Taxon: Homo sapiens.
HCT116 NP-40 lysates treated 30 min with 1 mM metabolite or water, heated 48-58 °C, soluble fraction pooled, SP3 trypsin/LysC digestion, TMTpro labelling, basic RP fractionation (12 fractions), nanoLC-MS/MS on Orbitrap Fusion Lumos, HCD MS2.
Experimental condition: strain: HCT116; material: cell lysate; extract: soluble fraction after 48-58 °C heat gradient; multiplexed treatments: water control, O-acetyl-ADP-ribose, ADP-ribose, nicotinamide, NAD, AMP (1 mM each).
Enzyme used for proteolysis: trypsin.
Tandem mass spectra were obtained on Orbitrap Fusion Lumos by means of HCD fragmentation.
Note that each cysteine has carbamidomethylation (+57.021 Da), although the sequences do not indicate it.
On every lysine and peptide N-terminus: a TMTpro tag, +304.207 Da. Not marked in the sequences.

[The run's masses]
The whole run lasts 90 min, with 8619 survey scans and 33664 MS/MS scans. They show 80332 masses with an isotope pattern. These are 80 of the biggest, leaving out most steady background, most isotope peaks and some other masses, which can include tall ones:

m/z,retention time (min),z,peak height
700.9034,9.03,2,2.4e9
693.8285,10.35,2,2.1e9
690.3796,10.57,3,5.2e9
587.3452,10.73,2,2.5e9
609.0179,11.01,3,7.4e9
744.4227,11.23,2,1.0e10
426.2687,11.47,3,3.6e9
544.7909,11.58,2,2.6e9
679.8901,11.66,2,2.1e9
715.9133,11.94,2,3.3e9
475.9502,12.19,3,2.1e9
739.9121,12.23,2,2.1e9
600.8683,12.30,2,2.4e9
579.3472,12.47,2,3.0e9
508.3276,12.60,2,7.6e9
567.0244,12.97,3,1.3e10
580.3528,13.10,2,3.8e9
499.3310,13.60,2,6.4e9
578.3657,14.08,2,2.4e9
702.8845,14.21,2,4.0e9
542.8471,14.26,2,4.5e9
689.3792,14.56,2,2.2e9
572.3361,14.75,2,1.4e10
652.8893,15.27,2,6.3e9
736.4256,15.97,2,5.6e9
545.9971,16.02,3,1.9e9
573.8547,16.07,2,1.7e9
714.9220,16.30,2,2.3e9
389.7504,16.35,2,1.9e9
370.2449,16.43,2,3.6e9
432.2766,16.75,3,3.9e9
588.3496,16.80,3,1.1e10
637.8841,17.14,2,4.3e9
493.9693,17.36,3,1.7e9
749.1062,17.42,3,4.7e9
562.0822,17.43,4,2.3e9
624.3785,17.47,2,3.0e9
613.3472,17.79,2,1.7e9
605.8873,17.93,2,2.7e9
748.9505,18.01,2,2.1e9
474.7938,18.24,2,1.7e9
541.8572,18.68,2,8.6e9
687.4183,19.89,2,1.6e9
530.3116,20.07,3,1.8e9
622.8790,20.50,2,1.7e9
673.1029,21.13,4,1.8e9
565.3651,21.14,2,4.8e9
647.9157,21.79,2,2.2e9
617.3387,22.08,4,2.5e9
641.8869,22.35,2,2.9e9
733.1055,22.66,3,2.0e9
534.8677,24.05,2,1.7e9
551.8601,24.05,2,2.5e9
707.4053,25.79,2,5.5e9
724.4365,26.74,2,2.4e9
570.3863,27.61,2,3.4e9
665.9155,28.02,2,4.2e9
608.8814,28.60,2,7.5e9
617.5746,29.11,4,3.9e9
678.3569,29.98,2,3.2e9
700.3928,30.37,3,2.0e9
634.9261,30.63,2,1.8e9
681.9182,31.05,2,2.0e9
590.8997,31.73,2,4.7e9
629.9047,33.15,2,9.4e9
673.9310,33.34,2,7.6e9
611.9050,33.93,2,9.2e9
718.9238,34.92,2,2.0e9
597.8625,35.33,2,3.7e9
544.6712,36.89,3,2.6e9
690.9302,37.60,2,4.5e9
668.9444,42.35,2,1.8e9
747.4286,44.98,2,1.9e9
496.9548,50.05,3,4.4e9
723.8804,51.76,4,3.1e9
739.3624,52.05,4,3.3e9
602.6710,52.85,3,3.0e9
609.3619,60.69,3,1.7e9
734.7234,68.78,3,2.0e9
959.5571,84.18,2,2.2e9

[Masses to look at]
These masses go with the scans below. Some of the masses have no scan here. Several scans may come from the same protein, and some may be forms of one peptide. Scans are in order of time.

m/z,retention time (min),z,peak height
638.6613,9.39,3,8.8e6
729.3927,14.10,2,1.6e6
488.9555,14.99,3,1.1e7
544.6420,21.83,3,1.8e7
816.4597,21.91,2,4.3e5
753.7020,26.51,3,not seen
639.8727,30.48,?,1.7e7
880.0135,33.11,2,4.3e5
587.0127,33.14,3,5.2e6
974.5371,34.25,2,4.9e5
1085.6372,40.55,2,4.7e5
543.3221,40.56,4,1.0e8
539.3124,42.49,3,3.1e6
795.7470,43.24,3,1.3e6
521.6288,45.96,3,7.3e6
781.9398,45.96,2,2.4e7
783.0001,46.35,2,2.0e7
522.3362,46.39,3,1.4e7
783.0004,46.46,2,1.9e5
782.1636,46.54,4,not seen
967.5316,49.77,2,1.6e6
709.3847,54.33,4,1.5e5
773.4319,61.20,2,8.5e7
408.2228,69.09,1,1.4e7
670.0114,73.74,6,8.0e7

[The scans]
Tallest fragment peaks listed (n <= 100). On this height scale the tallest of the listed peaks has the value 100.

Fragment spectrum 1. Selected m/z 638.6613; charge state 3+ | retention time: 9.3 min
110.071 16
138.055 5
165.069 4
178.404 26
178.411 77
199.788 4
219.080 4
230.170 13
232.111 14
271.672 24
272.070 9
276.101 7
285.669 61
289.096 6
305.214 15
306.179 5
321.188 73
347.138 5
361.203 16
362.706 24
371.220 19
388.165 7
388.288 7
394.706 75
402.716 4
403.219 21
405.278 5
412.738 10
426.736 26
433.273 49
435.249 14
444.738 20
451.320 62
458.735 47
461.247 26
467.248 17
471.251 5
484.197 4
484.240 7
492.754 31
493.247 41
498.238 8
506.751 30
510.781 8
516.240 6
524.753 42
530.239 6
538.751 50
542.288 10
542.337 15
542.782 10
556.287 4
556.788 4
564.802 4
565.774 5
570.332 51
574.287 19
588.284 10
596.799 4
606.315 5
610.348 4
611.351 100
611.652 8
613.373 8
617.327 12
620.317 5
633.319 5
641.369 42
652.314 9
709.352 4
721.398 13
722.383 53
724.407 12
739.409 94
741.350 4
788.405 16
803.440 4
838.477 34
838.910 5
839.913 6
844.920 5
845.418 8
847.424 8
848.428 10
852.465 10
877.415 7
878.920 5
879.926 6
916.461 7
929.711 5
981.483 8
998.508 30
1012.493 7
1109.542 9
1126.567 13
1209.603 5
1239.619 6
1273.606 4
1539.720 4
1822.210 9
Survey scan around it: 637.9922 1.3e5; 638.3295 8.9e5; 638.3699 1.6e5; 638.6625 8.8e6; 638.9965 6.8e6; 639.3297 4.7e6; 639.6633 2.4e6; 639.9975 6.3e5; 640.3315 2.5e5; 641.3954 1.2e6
Sequences that fit:
1. QHAM(+15.99)QCVQCK, 0.99
Peaks accounted for: y2 = 611.351, y3 = 739.409, b4(2+) = 394.706, b3(2+) = 321.188, y1 = 451.320, b2(2+) = 285.669, y3-NH3 = 722.383, b2 = 570.332, b6(2+) = 538.751, b1 = 433.273, b5(2+) = 458.735, b3 = 641.369, y4 = 838.477, y5 = 998.508, imm(H) = 110.071, b4 = 788.405, a2 = 542.337, cleaved tag = 305.214, y6 = 1126.567, y3-H2O = 721.398, b4-CH4SO = 724.407, p-CH4SO(3+) = 617.327, b7(2+) = 588.284, b5-CH4SO = 852.465, b8(2+) = 652.314, y6-NH3 = 1109.542, a3 = 613.373, y5-NH3 = 981.483, int. M(+15.99)Q = 276.101, b6-CH4SO = 1012.493, b5 = 916.461, int. QCV = 388.165, int. QC = 289.096, b6-NH3(2+) = 530.239, b8-CH4SO = 1239.619, y2(2+) = 306.179, int. AM(+15.99)Q = 347.138, a1 = 405.278, y7-CH4SO = 1209.603, int. AM(+15.99) = 219.080, y7 = 1273.606, int. HAM(+15.99)Q = 484.197, y9(2+) = 741.350, y9-CH4SO(2+) = 709.352

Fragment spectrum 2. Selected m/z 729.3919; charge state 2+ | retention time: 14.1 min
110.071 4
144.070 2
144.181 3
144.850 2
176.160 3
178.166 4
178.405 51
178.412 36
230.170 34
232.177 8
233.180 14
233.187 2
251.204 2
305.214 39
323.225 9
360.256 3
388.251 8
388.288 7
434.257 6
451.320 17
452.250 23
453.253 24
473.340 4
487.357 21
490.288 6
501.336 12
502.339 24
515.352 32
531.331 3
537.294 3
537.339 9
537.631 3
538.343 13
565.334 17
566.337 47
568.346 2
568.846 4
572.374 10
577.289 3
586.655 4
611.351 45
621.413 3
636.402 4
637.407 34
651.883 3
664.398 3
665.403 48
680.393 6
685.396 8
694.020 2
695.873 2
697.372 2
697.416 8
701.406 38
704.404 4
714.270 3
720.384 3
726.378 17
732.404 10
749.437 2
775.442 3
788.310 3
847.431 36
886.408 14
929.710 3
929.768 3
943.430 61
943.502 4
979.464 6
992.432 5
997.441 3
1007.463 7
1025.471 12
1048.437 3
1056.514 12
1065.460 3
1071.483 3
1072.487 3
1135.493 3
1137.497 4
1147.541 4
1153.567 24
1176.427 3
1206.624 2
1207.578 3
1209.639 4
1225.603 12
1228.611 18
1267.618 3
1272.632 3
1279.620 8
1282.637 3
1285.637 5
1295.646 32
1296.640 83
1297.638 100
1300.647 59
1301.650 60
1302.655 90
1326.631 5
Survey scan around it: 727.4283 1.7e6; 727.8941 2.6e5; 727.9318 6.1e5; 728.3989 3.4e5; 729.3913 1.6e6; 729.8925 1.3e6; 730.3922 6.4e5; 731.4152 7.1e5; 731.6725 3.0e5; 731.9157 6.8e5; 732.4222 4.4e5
Sequences that fit:
1. PIGCDCK, 0.99
Peaks accounted for: y5 = 943.430, y2 = 611.351, cleaved tag = 305.214, b5 = 847.431, b2 = 515.352, a2 = 487.357, y1 = 451.320, y3 = 726.378, y4 = 886.408, y6 = 1056.514, b4 = 732.404, b3 = 572.374, b6 = 1007.463, a6 = 979.464, a4 = 704.404, p-H2O(2+) = 720.384

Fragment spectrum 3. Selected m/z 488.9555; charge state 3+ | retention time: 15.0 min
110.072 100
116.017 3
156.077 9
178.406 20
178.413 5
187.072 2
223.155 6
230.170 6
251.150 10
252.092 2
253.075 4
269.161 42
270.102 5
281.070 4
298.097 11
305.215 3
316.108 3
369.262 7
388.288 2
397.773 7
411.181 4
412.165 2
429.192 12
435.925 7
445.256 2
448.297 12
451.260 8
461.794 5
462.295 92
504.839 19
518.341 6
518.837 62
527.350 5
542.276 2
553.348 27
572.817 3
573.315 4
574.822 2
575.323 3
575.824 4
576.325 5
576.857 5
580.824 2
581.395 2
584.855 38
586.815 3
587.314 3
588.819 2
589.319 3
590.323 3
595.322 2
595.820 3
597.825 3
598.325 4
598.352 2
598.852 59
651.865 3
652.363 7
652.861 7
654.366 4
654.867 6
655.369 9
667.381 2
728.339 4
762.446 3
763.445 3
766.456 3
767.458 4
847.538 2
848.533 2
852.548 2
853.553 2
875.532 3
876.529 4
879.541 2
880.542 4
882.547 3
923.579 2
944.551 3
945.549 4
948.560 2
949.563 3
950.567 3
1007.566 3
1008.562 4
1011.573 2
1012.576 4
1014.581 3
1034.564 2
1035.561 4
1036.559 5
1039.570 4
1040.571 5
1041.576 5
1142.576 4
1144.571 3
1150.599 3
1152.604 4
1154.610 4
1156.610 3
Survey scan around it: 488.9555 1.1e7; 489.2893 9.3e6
Sequences that fit:
1. KGEICHL, 0.99
Peaks accounted for: imm(H) = 110.072, b3(2+) = 462.295, b4(2+) = 518.837, b5(2+) = 598.852, y2 = 269.161, y3 = 429.192, int. CH = 298.097, y2-H2O = 251.150, b2(2+) = 397.773, b1(2+) = 369.262, int. CH-CO = 270.102, y6 = 728.339, y3-H2O = 411.181, cleaved tag = 305.215, y4 = 542.276, b6(2+) = 667.381, b3 = 923.579, int. GE = 187.072

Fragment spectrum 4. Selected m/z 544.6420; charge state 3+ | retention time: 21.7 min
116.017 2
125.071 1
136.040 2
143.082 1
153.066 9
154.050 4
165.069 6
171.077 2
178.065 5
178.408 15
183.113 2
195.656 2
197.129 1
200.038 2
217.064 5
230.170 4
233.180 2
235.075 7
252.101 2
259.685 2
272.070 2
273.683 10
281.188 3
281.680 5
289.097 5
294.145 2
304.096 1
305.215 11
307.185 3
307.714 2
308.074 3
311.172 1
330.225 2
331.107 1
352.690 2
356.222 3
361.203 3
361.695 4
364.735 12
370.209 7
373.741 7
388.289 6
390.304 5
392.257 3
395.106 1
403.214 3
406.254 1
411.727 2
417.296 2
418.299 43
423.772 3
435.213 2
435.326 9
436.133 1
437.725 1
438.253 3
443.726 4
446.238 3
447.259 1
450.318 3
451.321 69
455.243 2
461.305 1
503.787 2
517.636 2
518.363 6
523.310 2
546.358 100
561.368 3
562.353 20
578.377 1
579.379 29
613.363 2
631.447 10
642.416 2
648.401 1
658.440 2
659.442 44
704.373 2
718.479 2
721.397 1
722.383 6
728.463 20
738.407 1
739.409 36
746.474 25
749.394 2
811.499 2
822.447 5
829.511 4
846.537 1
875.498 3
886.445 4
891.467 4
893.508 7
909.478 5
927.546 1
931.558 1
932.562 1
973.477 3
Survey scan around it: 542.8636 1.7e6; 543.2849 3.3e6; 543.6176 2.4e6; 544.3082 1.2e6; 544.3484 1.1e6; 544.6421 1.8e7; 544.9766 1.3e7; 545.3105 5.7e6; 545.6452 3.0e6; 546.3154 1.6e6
Sequences that fit:
1. LQISM(+15.99)CQK, 0.99
Peaks accounted for: b2 = 546.358, y1 = 451.321, b3 = 659.442, b1 = 418.299, y3 = 739.409, y2 = 579.379, b4 = 746.474, y2-NH3 = 562.353, b4-H2O = 728.463, cleaved tag = 305.215, a3 = 631.447, int. SM(+15.99) = 235.075, y3(2+) = 370.209, b5 = 893.508, y3-NH3 = 722.383, a2 = 518.363, a1 = 390.304, y4-CH4SO = 822.447, int. CQ = 289.097, int. SM(+15.99)-H2O = 217.064, y5-CH4SO = 909.478, y2-NH3(2+) = 281.680, y3-NH3(2+) = 361.695, y4(2+) = 443.726, b5-CH4SO = 829.511, y4 = 886.445, b5-H2O = 875.498, int. M(+15.99)C = 308.074, y2-H2O = 561.368, y5 = 973.477, y4-CH4SO(2+) = 411.727, a4 = 718.479, p-CH4SO(3+) = 523.310, y4-NH3(2+) = 435.213, b3-NH3 = 642.416, int. M(+15.99)CQ = 436.133, int. SM(+15.99)C = 395.106, y3-H2O = 721.397

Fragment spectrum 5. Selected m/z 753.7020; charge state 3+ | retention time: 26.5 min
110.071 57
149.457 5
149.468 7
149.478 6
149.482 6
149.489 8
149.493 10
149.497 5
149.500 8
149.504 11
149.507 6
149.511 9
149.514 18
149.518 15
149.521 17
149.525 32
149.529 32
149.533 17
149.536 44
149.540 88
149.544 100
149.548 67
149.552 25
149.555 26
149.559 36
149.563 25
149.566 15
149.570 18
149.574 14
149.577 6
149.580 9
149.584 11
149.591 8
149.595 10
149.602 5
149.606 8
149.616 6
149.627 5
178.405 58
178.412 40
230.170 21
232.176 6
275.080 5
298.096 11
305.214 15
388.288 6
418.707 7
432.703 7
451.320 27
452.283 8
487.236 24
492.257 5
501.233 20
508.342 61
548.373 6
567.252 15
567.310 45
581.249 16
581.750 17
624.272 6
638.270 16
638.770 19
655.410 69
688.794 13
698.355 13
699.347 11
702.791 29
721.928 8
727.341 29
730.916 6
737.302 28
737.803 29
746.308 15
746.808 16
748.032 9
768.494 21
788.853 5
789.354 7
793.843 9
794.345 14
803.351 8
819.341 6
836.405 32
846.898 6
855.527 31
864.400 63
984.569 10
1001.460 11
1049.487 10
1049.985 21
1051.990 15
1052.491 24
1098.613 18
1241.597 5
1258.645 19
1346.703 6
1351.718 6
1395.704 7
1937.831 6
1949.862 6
Sequences that fit:
1. FDCHHCNESLFGK, 0.99
Peaks accounted for: y3 = 655.410, b4 = 864.400, y2 = 508.342, imm(H) = 110.071, b2 = 567.310, a4 = 836.405, y5 = 855.527, b3 = 727.341, b8(2+) = 702.791, b9-H2O(2+) isotope = 737.803, b9-H2O(2+) = 737.302, y1 = 451.320, y4 = 768.494, b5(2+) = 501.233, y8 = 1258.645, b7(2+) isotope = 638.770, y7 = 1098.613, b6(2+) isotope = 581.750, b6(2+) = 581.249, b7(2+) = 638.270, b9(2+) isotope = 746.808, cleaved tag = 305.214, b9(2+) = 746.308, b10-H2O(2+) isotope = 794.345, y9(2+) = 698.355, a3 = 699.347, b5 = 1001.460, y6 = 984.569, b10-H2O(2+) = 793.843, p-NH3(3+) = 748.032, b1 = 452.283, y9 = 1395.704, b4(2+) = 432.703, y11(2+) = 846.898

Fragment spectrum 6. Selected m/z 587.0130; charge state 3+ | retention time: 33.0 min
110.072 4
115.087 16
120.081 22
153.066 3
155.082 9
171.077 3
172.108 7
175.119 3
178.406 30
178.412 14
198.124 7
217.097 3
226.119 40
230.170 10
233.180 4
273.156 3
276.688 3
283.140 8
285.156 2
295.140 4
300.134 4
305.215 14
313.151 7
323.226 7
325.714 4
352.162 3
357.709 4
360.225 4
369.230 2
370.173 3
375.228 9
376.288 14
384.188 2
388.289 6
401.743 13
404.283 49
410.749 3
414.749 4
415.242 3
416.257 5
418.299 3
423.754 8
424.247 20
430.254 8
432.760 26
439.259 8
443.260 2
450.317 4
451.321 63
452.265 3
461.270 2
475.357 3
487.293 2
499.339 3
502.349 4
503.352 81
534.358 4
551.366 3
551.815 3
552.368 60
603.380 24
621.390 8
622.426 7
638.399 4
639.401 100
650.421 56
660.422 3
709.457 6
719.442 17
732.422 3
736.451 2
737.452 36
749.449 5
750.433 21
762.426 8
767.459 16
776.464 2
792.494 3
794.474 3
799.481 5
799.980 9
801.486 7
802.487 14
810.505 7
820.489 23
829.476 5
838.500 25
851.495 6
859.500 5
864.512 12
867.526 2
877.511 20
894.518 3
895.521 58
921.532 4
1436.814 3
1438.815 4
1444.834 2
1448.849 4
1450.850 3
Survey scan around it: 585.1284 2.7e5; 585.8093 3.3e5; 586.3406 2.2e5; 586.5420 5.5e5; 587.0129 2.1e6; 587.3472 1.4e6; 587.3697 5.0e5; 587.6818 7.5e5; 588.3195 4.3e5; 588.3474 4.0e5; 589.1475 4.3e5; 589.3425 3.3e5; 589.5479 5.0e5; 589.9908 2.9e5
Sequences that fit:
1. VVFSTGPQSTK, 0.99
Peaks accounted for: y3 = 639.401, b2 = 503.352, y1 = 451.321, y2 = 552.368, b6 = 895.521, b3 = 650.421, b1 = 404.283, int. PQ = 226.119, b4 = 737.452, y5(2+) = 432.760, b5 = 838.500, b5-H2O = 820.489, imm(F) = 120.081, y4-NH3 = 750.433, b6-H2O = 877.511, y5-NH3(2+) = 424.247, b4-H2O = 719.442, y4 = 767.459, a1 = 376.288, cleaved tag = 305.215, y5 = 864.512, int. GP = 155.082, y4-H2O(2+) = 375.228, y5-H2O(2+) = 423.754, int. GPQ = 283.140, y3-H2O = 621.390, a3 = 622.426, a5 = 810.505, int. PQS = 313.151, int. PQ-CO = 198.124, a4 = 709.457, y4-H2O = 749.449, y6 = 921.532, int. PQS-H2O = 295.140, y2-H2O = 534.358, y2(2+) = 276.688, y6-H2O(2+) = 452.265, a2 = 475.357, int. GPQS = 370.173, y6(2+) = 461.270, a6 = 867.526, int. TGPQ = 384.188

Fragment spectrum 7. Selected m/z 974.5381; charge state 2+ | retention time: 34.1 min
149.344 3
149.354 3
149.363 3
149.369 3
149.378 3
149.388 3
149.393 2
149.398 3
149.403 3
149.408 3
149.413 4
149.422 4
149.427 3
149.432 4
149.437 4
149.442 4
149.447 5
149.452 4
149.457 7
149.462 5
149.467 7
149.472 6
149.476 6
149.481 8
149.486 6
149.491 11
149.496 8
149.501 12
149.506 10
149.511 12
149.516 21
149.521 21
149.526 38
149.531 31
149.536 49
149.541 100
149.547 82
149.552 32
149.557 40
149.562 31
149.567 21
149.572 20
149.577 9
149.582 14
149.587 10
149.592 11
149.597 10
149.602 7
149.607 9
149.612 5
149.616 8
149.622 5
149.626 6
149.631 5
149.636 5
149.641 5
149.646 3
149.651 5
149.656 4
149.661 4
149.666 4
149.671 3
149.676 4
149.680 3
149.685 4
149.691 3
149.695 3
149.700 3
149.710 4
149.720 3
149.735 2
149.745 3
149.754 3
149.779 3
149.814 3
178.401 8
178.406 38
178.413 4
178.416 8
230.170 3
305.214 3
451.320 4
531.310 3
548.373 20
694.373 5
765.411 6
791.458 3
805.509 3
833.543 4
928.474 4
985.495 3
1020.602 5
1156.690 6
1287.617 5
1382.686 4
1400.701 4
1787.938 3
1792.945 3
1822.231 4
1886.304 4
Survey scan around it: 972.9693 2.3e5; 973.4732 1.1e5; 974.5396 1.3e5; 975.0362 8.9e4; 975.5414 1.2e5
Sequences that fit:
1. PEYAYGSAGSLPK, 0.90
Peaks accounted for: y2 = 548.373, b4 = 765.411, y8 = 1020.602, b10 = 1287.617, b3 = 694.373, b11 = 1400.701, b5 = 928.474, y1 = 451.320, b11-H2O = 1382.686, y5 = 805.509, b2 = 531.310, cleaved tag = 305.214, b6 = 985.495

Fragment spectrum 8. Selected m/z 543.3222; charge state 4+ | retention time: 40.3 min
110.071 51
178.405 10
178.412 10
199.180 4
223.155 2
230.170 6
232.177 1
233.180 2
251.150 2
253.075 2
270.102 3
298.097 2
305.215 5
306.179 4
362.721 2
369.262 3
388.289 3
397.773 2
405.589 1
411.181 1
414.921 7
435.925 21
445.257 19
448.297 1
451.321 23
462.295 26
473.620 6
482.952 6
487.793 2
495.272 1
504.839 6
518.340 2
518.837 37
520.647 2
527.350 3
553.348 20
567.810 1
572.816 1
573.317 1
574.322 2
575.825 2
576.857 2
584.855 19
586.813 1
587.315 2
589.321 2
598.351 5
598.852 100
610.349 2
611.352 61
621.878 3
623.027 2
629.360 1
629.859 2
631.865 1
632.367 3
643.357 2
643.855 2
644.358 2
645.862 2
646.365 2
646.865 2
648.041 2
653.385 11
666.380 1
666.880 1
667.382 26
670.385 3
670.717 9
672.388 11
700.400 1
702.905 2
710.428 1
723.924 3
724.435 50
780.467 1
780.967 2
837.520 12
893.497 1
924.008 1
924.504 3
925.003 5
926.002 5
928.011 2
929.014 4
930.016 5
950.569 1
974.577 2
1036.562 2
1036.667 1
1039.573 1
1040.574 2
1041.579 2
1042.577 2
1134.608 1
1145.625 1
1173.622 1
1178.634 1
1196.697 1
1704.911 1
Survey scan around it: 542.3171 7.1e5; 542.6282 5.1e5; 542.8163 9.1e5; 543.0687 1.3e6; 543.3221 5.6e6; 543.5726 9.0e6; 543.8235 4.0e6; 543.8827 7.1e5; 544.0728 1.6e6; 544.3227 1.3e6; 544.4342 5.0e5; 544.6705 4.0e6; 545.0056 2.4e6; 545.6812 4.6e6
Relative to scan 3, this peptide measures about 705.42 Da heavier. The peaks in common include scan 3's b1(2+), b2(2+), b3(2+), b4(2+), b5(2+) and b6(2+). Moved by the same mass: scan 3's y2 to 974.577 (y5 here), y3 to 1134.608 (y6 here).
Sequences that fit:
1. KGEICHLLCK, 0.99
Peaks accounted for: b5(2+) = 598.852, y2 = 611.352, imm(H) = 110.071, y3 = 724.435, b4(2+) = 518.837, b6(2+) = 667.382, b3(2+) = 462.295, y1 = 451.321, b6(3+) = 445.257, y4 = 837.520, b7(3+) = 482.952, cleaved tag = 305.215, y2(2+) = 306.179, b1(2+) = 369.262, b7(2+) = 723.924, int. CH-CO = 270.102, y5 = 974.577, int. HL = 251.150, y3(2+) = 362.721, y5(2+) = 487.793, b8(3+) = 520.647, int. CH = 298.097, int. HL-CO = 223.155, b2(2+) = 397.773, b8(2+) isotope = 780.967, b5 = 1196.697, b4 = 1036.667, b8(2+) = 780.467, y6 = 1134.608, int. ICH = 411.181, y6(2+) = 567.810

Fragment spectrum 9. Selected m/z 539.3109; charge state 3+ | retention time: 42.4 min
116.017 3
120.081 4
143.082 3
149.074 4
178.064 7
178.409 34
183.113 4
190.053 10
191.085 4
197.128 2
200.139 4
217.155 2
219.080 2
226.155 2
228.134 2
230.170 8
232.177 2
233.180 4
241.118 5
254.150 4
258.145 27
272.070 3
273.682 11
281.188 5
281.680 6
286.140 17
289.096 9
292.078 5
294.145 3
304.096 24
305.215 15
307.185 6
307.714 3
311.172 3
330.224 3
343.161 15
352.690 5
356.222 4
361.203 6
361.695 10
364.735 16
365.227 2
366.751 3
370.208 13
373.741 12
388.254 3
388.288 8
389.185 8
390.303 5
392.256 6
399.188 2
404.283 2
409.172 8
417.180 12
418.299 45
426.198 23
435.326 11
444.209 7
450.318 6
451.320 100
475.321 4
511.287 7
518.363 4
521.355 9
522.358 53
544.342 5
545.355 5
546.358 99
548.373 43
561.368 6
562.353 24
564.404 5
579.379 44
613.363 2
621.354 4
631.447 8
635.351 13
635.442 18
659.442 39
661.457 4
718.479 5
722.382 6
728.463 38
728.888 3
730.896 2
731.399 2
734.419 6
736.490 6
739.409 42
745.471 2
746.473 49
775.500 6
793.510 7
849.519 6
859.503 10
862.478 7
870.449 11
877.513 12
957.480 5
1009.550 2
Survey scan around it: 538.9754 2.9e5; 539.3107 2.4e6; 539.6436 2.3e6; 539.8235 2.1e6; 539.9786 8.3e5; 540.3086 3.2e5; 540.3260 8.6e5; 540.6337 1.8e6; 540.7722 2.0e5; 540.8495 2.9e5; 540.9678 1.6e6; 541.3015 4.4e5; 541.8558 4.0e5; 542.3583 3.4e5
Against scan 4, this peptide measures about 15.99 Da lighter. Shared peaks include that scan's b1, b2, b3, b4, y1, y2, y3 and y3(2+). Shifted by that mass: scan 4's b5 to 877.513, y4 to 870.449, y5 to 957.480.
Sequences that fit:
1. LQISMCQK, 0.99
Peaks accounted for: y1 = 451.320, b2 = 546.358, b4 = 746.473, b1 = 418.299, y2 = 579.379, y3 = 739.409, b3 = 659.442, b4-H2O = 728.463, y2-NH3 = 562.353, cleaved tag = 305.215, y3(2+) = 370.208, b5 = 877.513, y4 = 870.449, b5-H2O = 859.503, y3-NH3(2+) = 361.695, int. CQ = 289.096, a3 = 631.447, y3-NH3 = 722.382, y2-NH3(2+) = 281.680, a5 = 849.519, y2-H2O = 561.368, y5 = 957.480, a1 = 390.303, int. MC = 292.078, a4 = 718.479, int. SM-CO = 191.085, a2 = 518.363, int. SM = 219.080

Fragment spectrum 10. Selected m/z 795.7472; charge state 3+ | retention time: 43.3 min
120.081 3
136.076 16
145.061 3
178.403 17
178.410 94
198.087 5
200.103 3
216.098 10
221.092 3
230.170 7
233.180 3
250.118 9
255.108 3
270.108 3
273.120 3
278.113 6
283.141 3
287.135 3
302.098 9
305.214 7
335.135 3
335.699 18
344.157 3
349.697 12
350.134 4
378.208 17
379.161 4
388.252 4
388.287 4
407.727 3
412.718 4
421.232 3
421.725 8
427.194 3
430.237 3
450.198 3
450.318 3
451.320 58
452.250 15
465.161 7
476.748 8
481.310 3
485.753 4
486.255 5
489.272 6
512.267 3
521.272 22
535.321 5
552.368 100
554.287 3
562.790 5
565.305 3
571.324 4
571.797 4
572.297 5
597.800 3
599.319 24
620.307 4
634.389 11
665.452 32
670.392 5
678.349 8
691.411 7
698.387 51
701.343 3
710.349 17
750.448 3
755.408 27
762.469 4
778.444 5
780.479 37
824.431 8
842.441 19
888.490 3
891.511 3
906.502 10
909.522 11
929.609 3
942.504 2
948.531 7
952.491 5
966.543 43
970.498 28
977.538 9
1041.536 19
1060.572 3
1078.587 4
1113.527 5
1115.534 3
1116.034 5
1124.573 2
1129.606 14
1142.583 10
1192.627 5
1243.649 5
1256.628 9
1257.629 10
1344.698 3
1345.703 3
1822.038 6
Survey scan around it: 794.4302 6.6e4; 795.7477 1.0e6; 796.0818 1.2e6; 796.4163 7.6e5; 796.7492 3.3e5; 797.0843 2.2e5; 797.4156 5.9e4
Sequences that fit:
1. M(+15.99)FVGSQATNYGEDLTK, 0.99
Peaks accounted for: y2 = 552.368, y1 = 451.320, b3 = 698.387, y6 = 966.543, y4 = 780.479, y3 = 665.452, b6 = 970.498, b4 = 755.408, b2 = 599.319, b5 = 842.441, b7 = 1041.536, imm(Y) = 136.076, b1 = 452.250, y7 = 1129.606, y5 = 909.522, b3-CH4SO = 634.389, int. SQ = 216.098, b8 = 1142.583, b6-CH4SO = 906.502, b9 isotope = 1257.629, int. NY-CO = 250.118, b7-CH4SO = 977.538, b9 = 1256.628, int. GED = 302.098, b5-H2O = 824.431, b4-CH4SO = 691.411, int. YGED = 465.161, y6-H2O = 948.531, cleaved tag = 305.214, int. NY = 278.113, int. SQ-H2O = 198.087, b9-CH4SO = 1192.627, b6-H2O = 952.491, a3 = 670.392, b2-CH4SO = 535.321, b5-CH4SO = 778.444, y8 = 1243.649, b8-CH4SO = 1078.587, int. YGE = 350.134, int. TNY = 379.161, y4-H2O = 762.469, a2 = 571.324, y9 isotope = 1345.703, int. ATNY = 450.198, y9 = 1344.698, imm(F) = 120.081, int. GSQ = 273.120, y5-H2O = 891.511, int. SQA = 287.135, y7(2+) = 565.305, int. QA = 200.103, int. NYG = 335.135, int. GS = 145.061, int. GSQ-H2O = 255.108, int. YG = 221.092, int. GSQA = 344.157, a6 = 942.504, b8-H2O = 1124.573

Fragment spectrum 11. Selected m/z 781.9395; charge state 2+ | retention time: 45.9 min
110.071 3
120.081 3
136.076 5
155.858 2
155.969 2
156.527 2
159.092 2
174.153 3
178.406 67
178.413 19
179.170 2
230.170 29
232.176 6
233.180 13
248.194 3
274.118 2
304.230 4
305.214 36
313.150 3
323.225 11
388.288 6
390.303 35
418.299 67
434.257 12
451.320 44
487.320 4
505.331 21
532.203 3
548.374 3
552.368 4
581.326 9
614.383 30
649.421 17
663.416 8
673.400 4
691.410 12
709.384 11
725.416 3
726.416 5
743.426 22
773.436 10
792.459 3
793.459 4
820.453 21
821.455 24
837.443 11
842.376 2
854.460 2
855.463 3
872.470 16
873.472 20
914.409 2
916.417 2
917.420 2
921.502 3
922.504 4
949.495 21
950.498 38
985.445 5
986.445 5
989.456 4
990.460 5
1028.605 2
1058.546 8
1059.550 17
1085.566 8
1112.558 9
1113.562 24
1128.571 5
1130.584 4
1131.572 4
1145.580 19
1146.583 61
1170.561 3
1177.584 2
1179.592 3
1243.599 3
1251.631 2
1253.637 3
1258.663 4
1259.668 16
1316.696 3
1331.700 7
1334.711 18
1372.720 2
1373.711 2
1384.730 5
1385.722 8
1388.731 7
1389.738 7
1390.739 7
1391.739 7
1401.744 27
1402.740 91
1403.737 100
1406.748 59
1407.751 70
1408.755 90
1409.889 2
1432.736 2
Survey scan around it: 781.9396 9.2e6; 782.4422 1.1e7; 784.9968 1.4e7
Sequences that fit:
1. ISWEEYK, 0.99
Peaks accounted for: b1 = 418.299, y1 = 451.320, cleaved tag = 305.214, a1 = 390.303, y2 = 614.383, y3 = 743.426, b4 = 820.453, b2 = 505.331, b5 = 949.495, y6 = 1145.580, y4 = 872.470, b3 = 691.410, b6 = 1112.558, a3 = 663.416, y5 = 1058.546, imm(Y) = 136.076, b3-H2O = 673.400, b2-H2O = 487.320, a4 = 792.459, a5 = 921.502, y3-H2O = 725.416, int. SWEE = 532.203, y4-H2O = 854.460, imm(W) = 159.092

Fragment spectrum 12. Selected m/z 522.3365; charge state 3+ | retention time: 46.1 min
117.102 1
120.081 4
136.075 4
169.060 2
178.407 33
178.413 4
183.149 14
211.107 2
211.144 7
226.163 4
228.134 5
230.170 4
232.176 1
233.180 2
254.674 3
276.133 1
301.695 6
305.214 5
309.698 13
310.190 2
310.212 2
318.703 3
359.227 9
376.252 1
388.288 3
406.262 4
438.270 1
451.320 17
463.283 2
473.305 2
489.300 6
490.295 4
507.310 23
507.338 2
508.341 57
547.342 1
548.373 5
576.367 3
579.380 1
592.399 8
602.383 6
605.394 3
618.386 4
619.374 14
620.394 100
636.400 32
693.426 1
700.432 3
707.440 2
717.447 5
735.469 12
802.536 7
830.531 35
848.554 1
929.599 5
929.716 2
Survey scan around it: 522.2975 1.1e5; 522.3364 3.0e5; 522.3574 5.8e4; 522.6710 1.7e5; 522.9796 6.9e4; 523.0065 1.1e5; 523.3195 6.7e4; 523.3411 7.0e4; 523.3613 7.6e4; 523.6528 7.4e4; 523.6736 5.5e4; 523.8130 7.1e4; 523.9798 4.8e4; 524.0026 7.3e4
Sequences that fit:
1. TTLPIVQGK, 0.99
Peaks accounted for: b3 = 620.394, y2 = 508.341, b5 = 830.531, y3 = 636.400, b2 = 507.310, y1 = 451.320, y3-NH3 = 619.374, int. LP-CO = 183.149, y4 = 735.469, a3 = 592.399, int. LP = 211.144, a5 = 802.536, b2-H2O = 489.300, b3-H2O = 602.383, int. VQ = 228.134, b4 = 717.447, cleaved tag = 305.214, b6 = 929.599, y3-H2O = 618.386, b1 = 406.262, y1(2+) = 226.163, y2(2+) = 254.674, y3(2+) = 318.703, y3-NH3(2+) = 310.190, y6(2+) = 473.305, int. PIV = 310.212, y5 = 848.554, int. PIVQ = 438.270

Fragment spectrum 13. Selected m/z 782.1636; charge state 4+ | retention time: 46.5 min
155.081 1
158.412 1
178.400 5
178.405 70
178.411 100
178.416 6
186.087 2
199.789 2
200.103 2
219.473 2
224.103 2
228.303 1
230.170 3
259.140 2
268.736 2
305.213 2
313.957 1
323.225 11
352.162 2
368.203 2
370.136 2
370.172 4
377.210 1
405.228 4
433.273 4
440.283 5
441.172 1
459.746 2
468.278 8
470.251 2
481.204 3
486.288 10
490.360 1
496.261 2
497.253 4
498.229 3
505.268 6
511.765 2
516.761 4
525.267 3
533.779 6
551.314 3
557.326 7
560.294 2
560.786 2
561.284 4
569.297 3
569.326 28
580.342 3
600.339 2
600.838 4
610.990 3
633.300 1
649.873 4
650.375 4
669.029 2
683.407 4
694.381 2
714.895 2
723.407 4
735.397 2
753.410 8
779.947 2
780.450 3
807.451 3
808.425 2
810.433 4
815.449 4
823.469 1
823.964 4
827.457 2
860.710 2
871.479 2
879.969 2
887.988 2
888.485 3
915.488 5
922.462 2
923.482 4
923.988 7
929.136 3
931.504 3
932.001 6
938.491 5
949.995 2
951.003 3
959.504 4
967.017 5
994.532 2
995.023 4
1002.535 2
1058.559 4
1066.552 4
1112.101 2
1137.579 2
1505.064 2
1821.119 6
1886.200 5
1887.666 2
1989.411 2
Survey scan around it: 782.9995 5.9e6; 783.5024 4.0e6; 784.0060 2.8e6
Sequences that fit: no confident match

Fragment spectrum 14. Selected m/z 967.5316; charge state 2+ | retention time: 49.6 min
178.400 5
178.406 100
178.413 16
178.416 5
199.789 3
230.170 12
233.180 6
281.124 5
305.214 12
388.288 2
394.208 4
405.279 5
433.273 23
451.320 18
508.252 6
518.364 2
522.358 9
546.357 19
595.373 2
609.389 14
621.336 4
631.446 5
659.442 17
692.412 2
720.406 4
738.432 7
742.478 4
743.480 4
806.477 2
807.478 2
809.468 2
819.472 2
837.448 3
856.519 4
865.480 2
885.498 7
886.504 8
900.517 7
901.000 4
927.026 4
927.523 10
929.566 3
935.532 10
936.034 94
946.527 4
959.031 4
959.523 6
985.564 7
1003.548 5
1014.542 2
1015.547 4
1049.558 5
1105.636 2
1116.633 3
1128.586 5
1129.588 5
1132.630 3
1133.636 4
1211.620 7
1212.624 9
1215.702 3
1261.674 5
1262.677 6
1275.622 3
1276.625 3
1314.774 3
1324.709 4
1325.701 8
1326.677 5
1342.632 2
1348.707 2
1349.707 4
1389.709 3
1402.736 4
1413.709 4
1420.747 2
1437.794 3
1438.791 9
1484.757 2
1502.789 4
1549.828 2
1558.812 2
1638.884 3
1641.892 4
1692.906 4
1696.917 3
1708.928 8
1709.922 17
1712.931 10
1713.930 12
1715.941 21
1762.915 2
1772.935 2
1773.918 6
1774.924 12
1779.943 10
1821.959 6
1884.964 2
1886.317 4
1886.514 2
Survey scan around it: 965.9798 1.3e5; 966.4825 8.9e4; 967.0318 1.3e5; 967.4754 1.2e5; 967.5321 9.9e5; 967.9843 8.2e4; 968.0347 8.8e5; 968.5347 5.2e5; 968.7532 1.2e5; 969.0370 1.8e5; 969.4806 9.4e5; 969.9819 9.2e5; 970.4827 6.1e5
Sequences that fit:
1. QLLM(+15.99)NEFESAK, 0.99
Peaks accounted for: b1 = 433.273, b2 = 546.357, y1 = 451.320, b3 = 659.442, y3 = 609.389, cleaved tag = 305.214, p-CH4SO(2+) = 935.532, y8-CH4SO isotope = 1212.624, y2 = 522.358, y8-CH4SO = 1211.620, y4 = 738.432, y5 = 885.498, b6-CH4SO = 985.564, b8-CH4SO isotope = 1262.677, b6 = 1049.558, a1 = 405.279, y7 isotope = 1129.588, y7 = 1128.586, a3 = 631.446, b8-CH4SO = 1261.674, b4-CH4SO = 742.478, y9-CH4SO = 1324.709, b7-CH4SO isotope = 1133.636, b5-CH4SO = 856.519, b7-CH4SO = 1132.630, y8 isotope = 1276.625, y8 = 1275.622, y10-CH4SO = 1437.794, a2 = 518.364, y6 = 1014.542, y10-NH3 = 1484.757, b4 = 806.477, b9-CH4SO = 1348.707

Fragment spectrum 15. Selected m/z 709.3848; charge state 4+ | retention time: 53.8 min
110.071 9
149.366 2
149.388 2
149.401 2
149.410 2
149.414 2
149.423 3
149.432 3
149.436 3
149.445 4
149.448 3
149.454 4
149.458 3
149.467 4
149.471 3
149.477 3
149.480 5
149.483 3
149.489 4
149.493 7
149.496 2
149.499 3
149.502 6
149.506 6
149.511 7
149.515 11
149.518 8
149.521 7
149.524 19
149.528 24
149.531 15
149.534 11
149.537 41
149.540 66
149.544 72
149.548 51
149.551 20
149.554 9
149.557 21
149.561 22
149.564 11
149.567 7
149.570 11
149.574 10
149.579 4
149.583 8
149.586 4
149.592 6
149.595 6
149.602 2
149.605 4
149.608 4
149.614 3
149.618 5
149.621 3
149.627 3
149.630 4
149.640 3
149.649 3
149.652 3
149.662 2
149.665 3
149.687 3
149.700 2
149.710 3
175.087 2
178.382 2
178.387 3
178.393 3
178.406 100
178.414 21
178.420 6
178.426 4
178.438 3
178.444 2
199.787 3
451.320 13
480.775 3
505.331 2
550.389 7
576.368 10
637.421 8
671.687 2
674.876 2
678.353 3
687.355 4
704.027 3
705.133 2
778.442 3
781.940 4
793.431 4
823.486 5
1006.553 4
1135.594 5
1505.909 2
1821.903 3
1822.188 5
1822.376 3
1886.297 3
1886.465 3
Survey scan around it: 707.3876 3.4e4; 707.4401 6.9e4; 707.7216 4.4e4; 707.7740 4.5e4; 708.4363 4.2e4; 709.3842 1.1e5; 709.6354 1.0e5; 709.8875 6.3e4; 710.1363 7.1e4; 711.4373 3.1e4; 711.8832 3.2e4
Sequences that fit: not identified

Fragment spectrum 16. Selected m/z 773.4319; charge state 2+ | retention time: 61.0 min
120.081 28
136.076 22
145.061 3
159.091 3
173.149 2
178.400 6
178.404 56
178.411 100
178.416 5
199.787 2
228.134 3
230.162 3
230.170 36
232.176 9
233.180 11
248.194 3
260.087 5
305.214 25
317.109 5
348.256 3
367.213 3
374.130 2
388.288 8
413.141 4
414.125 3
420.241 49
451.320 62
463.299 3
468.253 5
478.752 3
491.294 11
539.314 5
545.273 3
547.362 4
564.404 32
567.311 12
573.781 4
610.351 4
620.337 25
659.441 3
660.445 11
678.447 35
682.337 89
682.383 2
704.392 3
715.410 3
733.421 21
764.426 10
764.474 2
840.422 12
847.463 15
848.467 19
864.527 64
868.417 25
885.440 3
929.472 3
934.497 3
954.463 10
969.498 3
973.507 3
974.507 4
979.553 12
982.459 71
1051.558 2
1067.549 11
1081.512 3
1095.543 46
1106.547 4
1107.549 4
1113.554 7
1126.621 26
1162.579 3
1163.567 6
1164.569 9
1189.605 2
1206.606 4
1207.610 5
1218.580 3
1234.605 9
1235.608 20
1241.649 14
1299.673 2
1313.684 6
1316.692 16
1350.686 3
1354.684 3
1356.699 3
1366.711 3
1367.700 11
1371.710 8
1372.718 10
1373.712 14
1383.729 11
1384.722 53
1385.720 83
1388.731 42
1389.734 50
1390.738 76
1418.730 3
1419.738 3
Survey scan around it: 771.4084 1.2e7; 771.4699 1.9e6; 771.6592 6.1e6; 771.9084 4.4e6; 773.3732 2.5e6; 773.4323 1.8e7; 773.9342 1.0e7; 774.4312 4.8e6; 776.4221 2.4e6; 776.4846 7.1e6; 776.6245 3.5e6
Sequences that fit:
1. DFDWNLK, 0.99
Peaks accounted for: b3 = 682.337, b5 = 982.459, y4 = 864.527, y1 = 451.320, b1 = 420.241, b6 = 1095.543, y3 = 678.447, y2 = 564.404, imm(F) = 120.081, y6 = 1126.621, b4 = 868.417, cleaved tag = 305.214, y5 = 979.553, a4 = 840.422, b2 = 567.311, a6 = 1067.549, p-H2O(2+) = 764.426, a5 = 954.463, a2 = 539.314, imm(W) = 159.091

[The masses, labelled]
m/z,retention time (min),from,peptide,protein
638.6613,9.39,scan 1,QHAM(+15.99)QCVQCK,FHL2
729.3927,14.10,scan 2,PIGCDCK,FHL2
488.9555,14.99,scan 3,KGEICHL,FKBP5
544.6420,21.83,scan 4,LQISM(+15.99)CQK,FKBP5
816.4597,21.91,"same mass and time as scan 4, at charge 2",LQISM(+15.99)CQK,FKBP5
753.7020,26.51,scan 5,FDCHHCNESLFGK,FHL2
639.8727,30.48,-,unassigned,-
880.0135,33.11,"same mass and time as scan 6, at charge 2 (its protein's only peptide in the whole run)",VVFSTGPQSTK,PRMT3 (rests on one peptide)
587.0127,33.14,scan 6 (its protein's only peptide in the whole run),VVFSTGPQSTK,PRMT3 (rests on one peptide)
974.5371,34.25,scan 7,PEYAYGSAGSLPK,FKBP5
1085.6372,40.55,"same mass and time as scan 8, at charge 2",KGEICHLLCK,FKBP5
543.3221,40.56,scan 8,KGEICHLLCK,FKBP5
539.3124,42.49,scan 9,LQISMCQK,FKBP5
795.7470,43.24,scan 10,M(+15.99)FVGSQATNYGEDLTK,RCN1
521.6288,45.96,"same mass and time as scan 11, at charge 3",ISWEEYK,RCN1
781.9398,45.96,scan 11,ISWEEYK,RCN1
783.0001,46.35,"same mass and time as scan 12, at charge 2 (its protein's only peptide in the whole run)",TTLPIVQGK,RPP30 (rests on one peptide)
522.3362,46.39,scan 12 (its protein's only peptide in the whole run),TTLPIVQGK,RPP30 (rests on one peptide)
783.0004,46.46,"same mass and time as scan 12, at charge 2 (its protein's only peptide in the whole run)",TTLPIVQGK,RPP30 (rests on one peptide)
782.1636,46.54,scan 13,unassigned,-
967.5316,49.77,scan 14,QLLM(+15.99)NEFESAK,FKBP5
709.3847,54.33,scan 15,unassigned,-
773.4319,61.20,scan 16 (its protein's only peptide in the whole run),DFDWNLK,YTHDF2 (or a close relative) (rests on one peptide)
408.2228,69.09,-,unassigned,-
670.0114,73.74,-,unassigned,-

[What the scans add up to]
- Scans 1, 2 and 5: 3 peptides of Four and a half LIM domains protein 2 (FHL2, Q14192). These scans cover residues 5-17, 46-52 and 157-166 of its 279 residues.
- Scans 3, 4, 7, 8, 9 and 14: 5 peptides of Peptidyl-prolyl cis-trans isomerase FKBP5 (FKBP5, Q13451). These scans cover residues 99-121, 361-371 and 389-396 of its 457 residues.
- Scans 10 and 11: 2 peptides of Reticulocalbin-1 (RCN1, Q15293). These scans cover residues 135-141 and 311-326 of its 331 residues.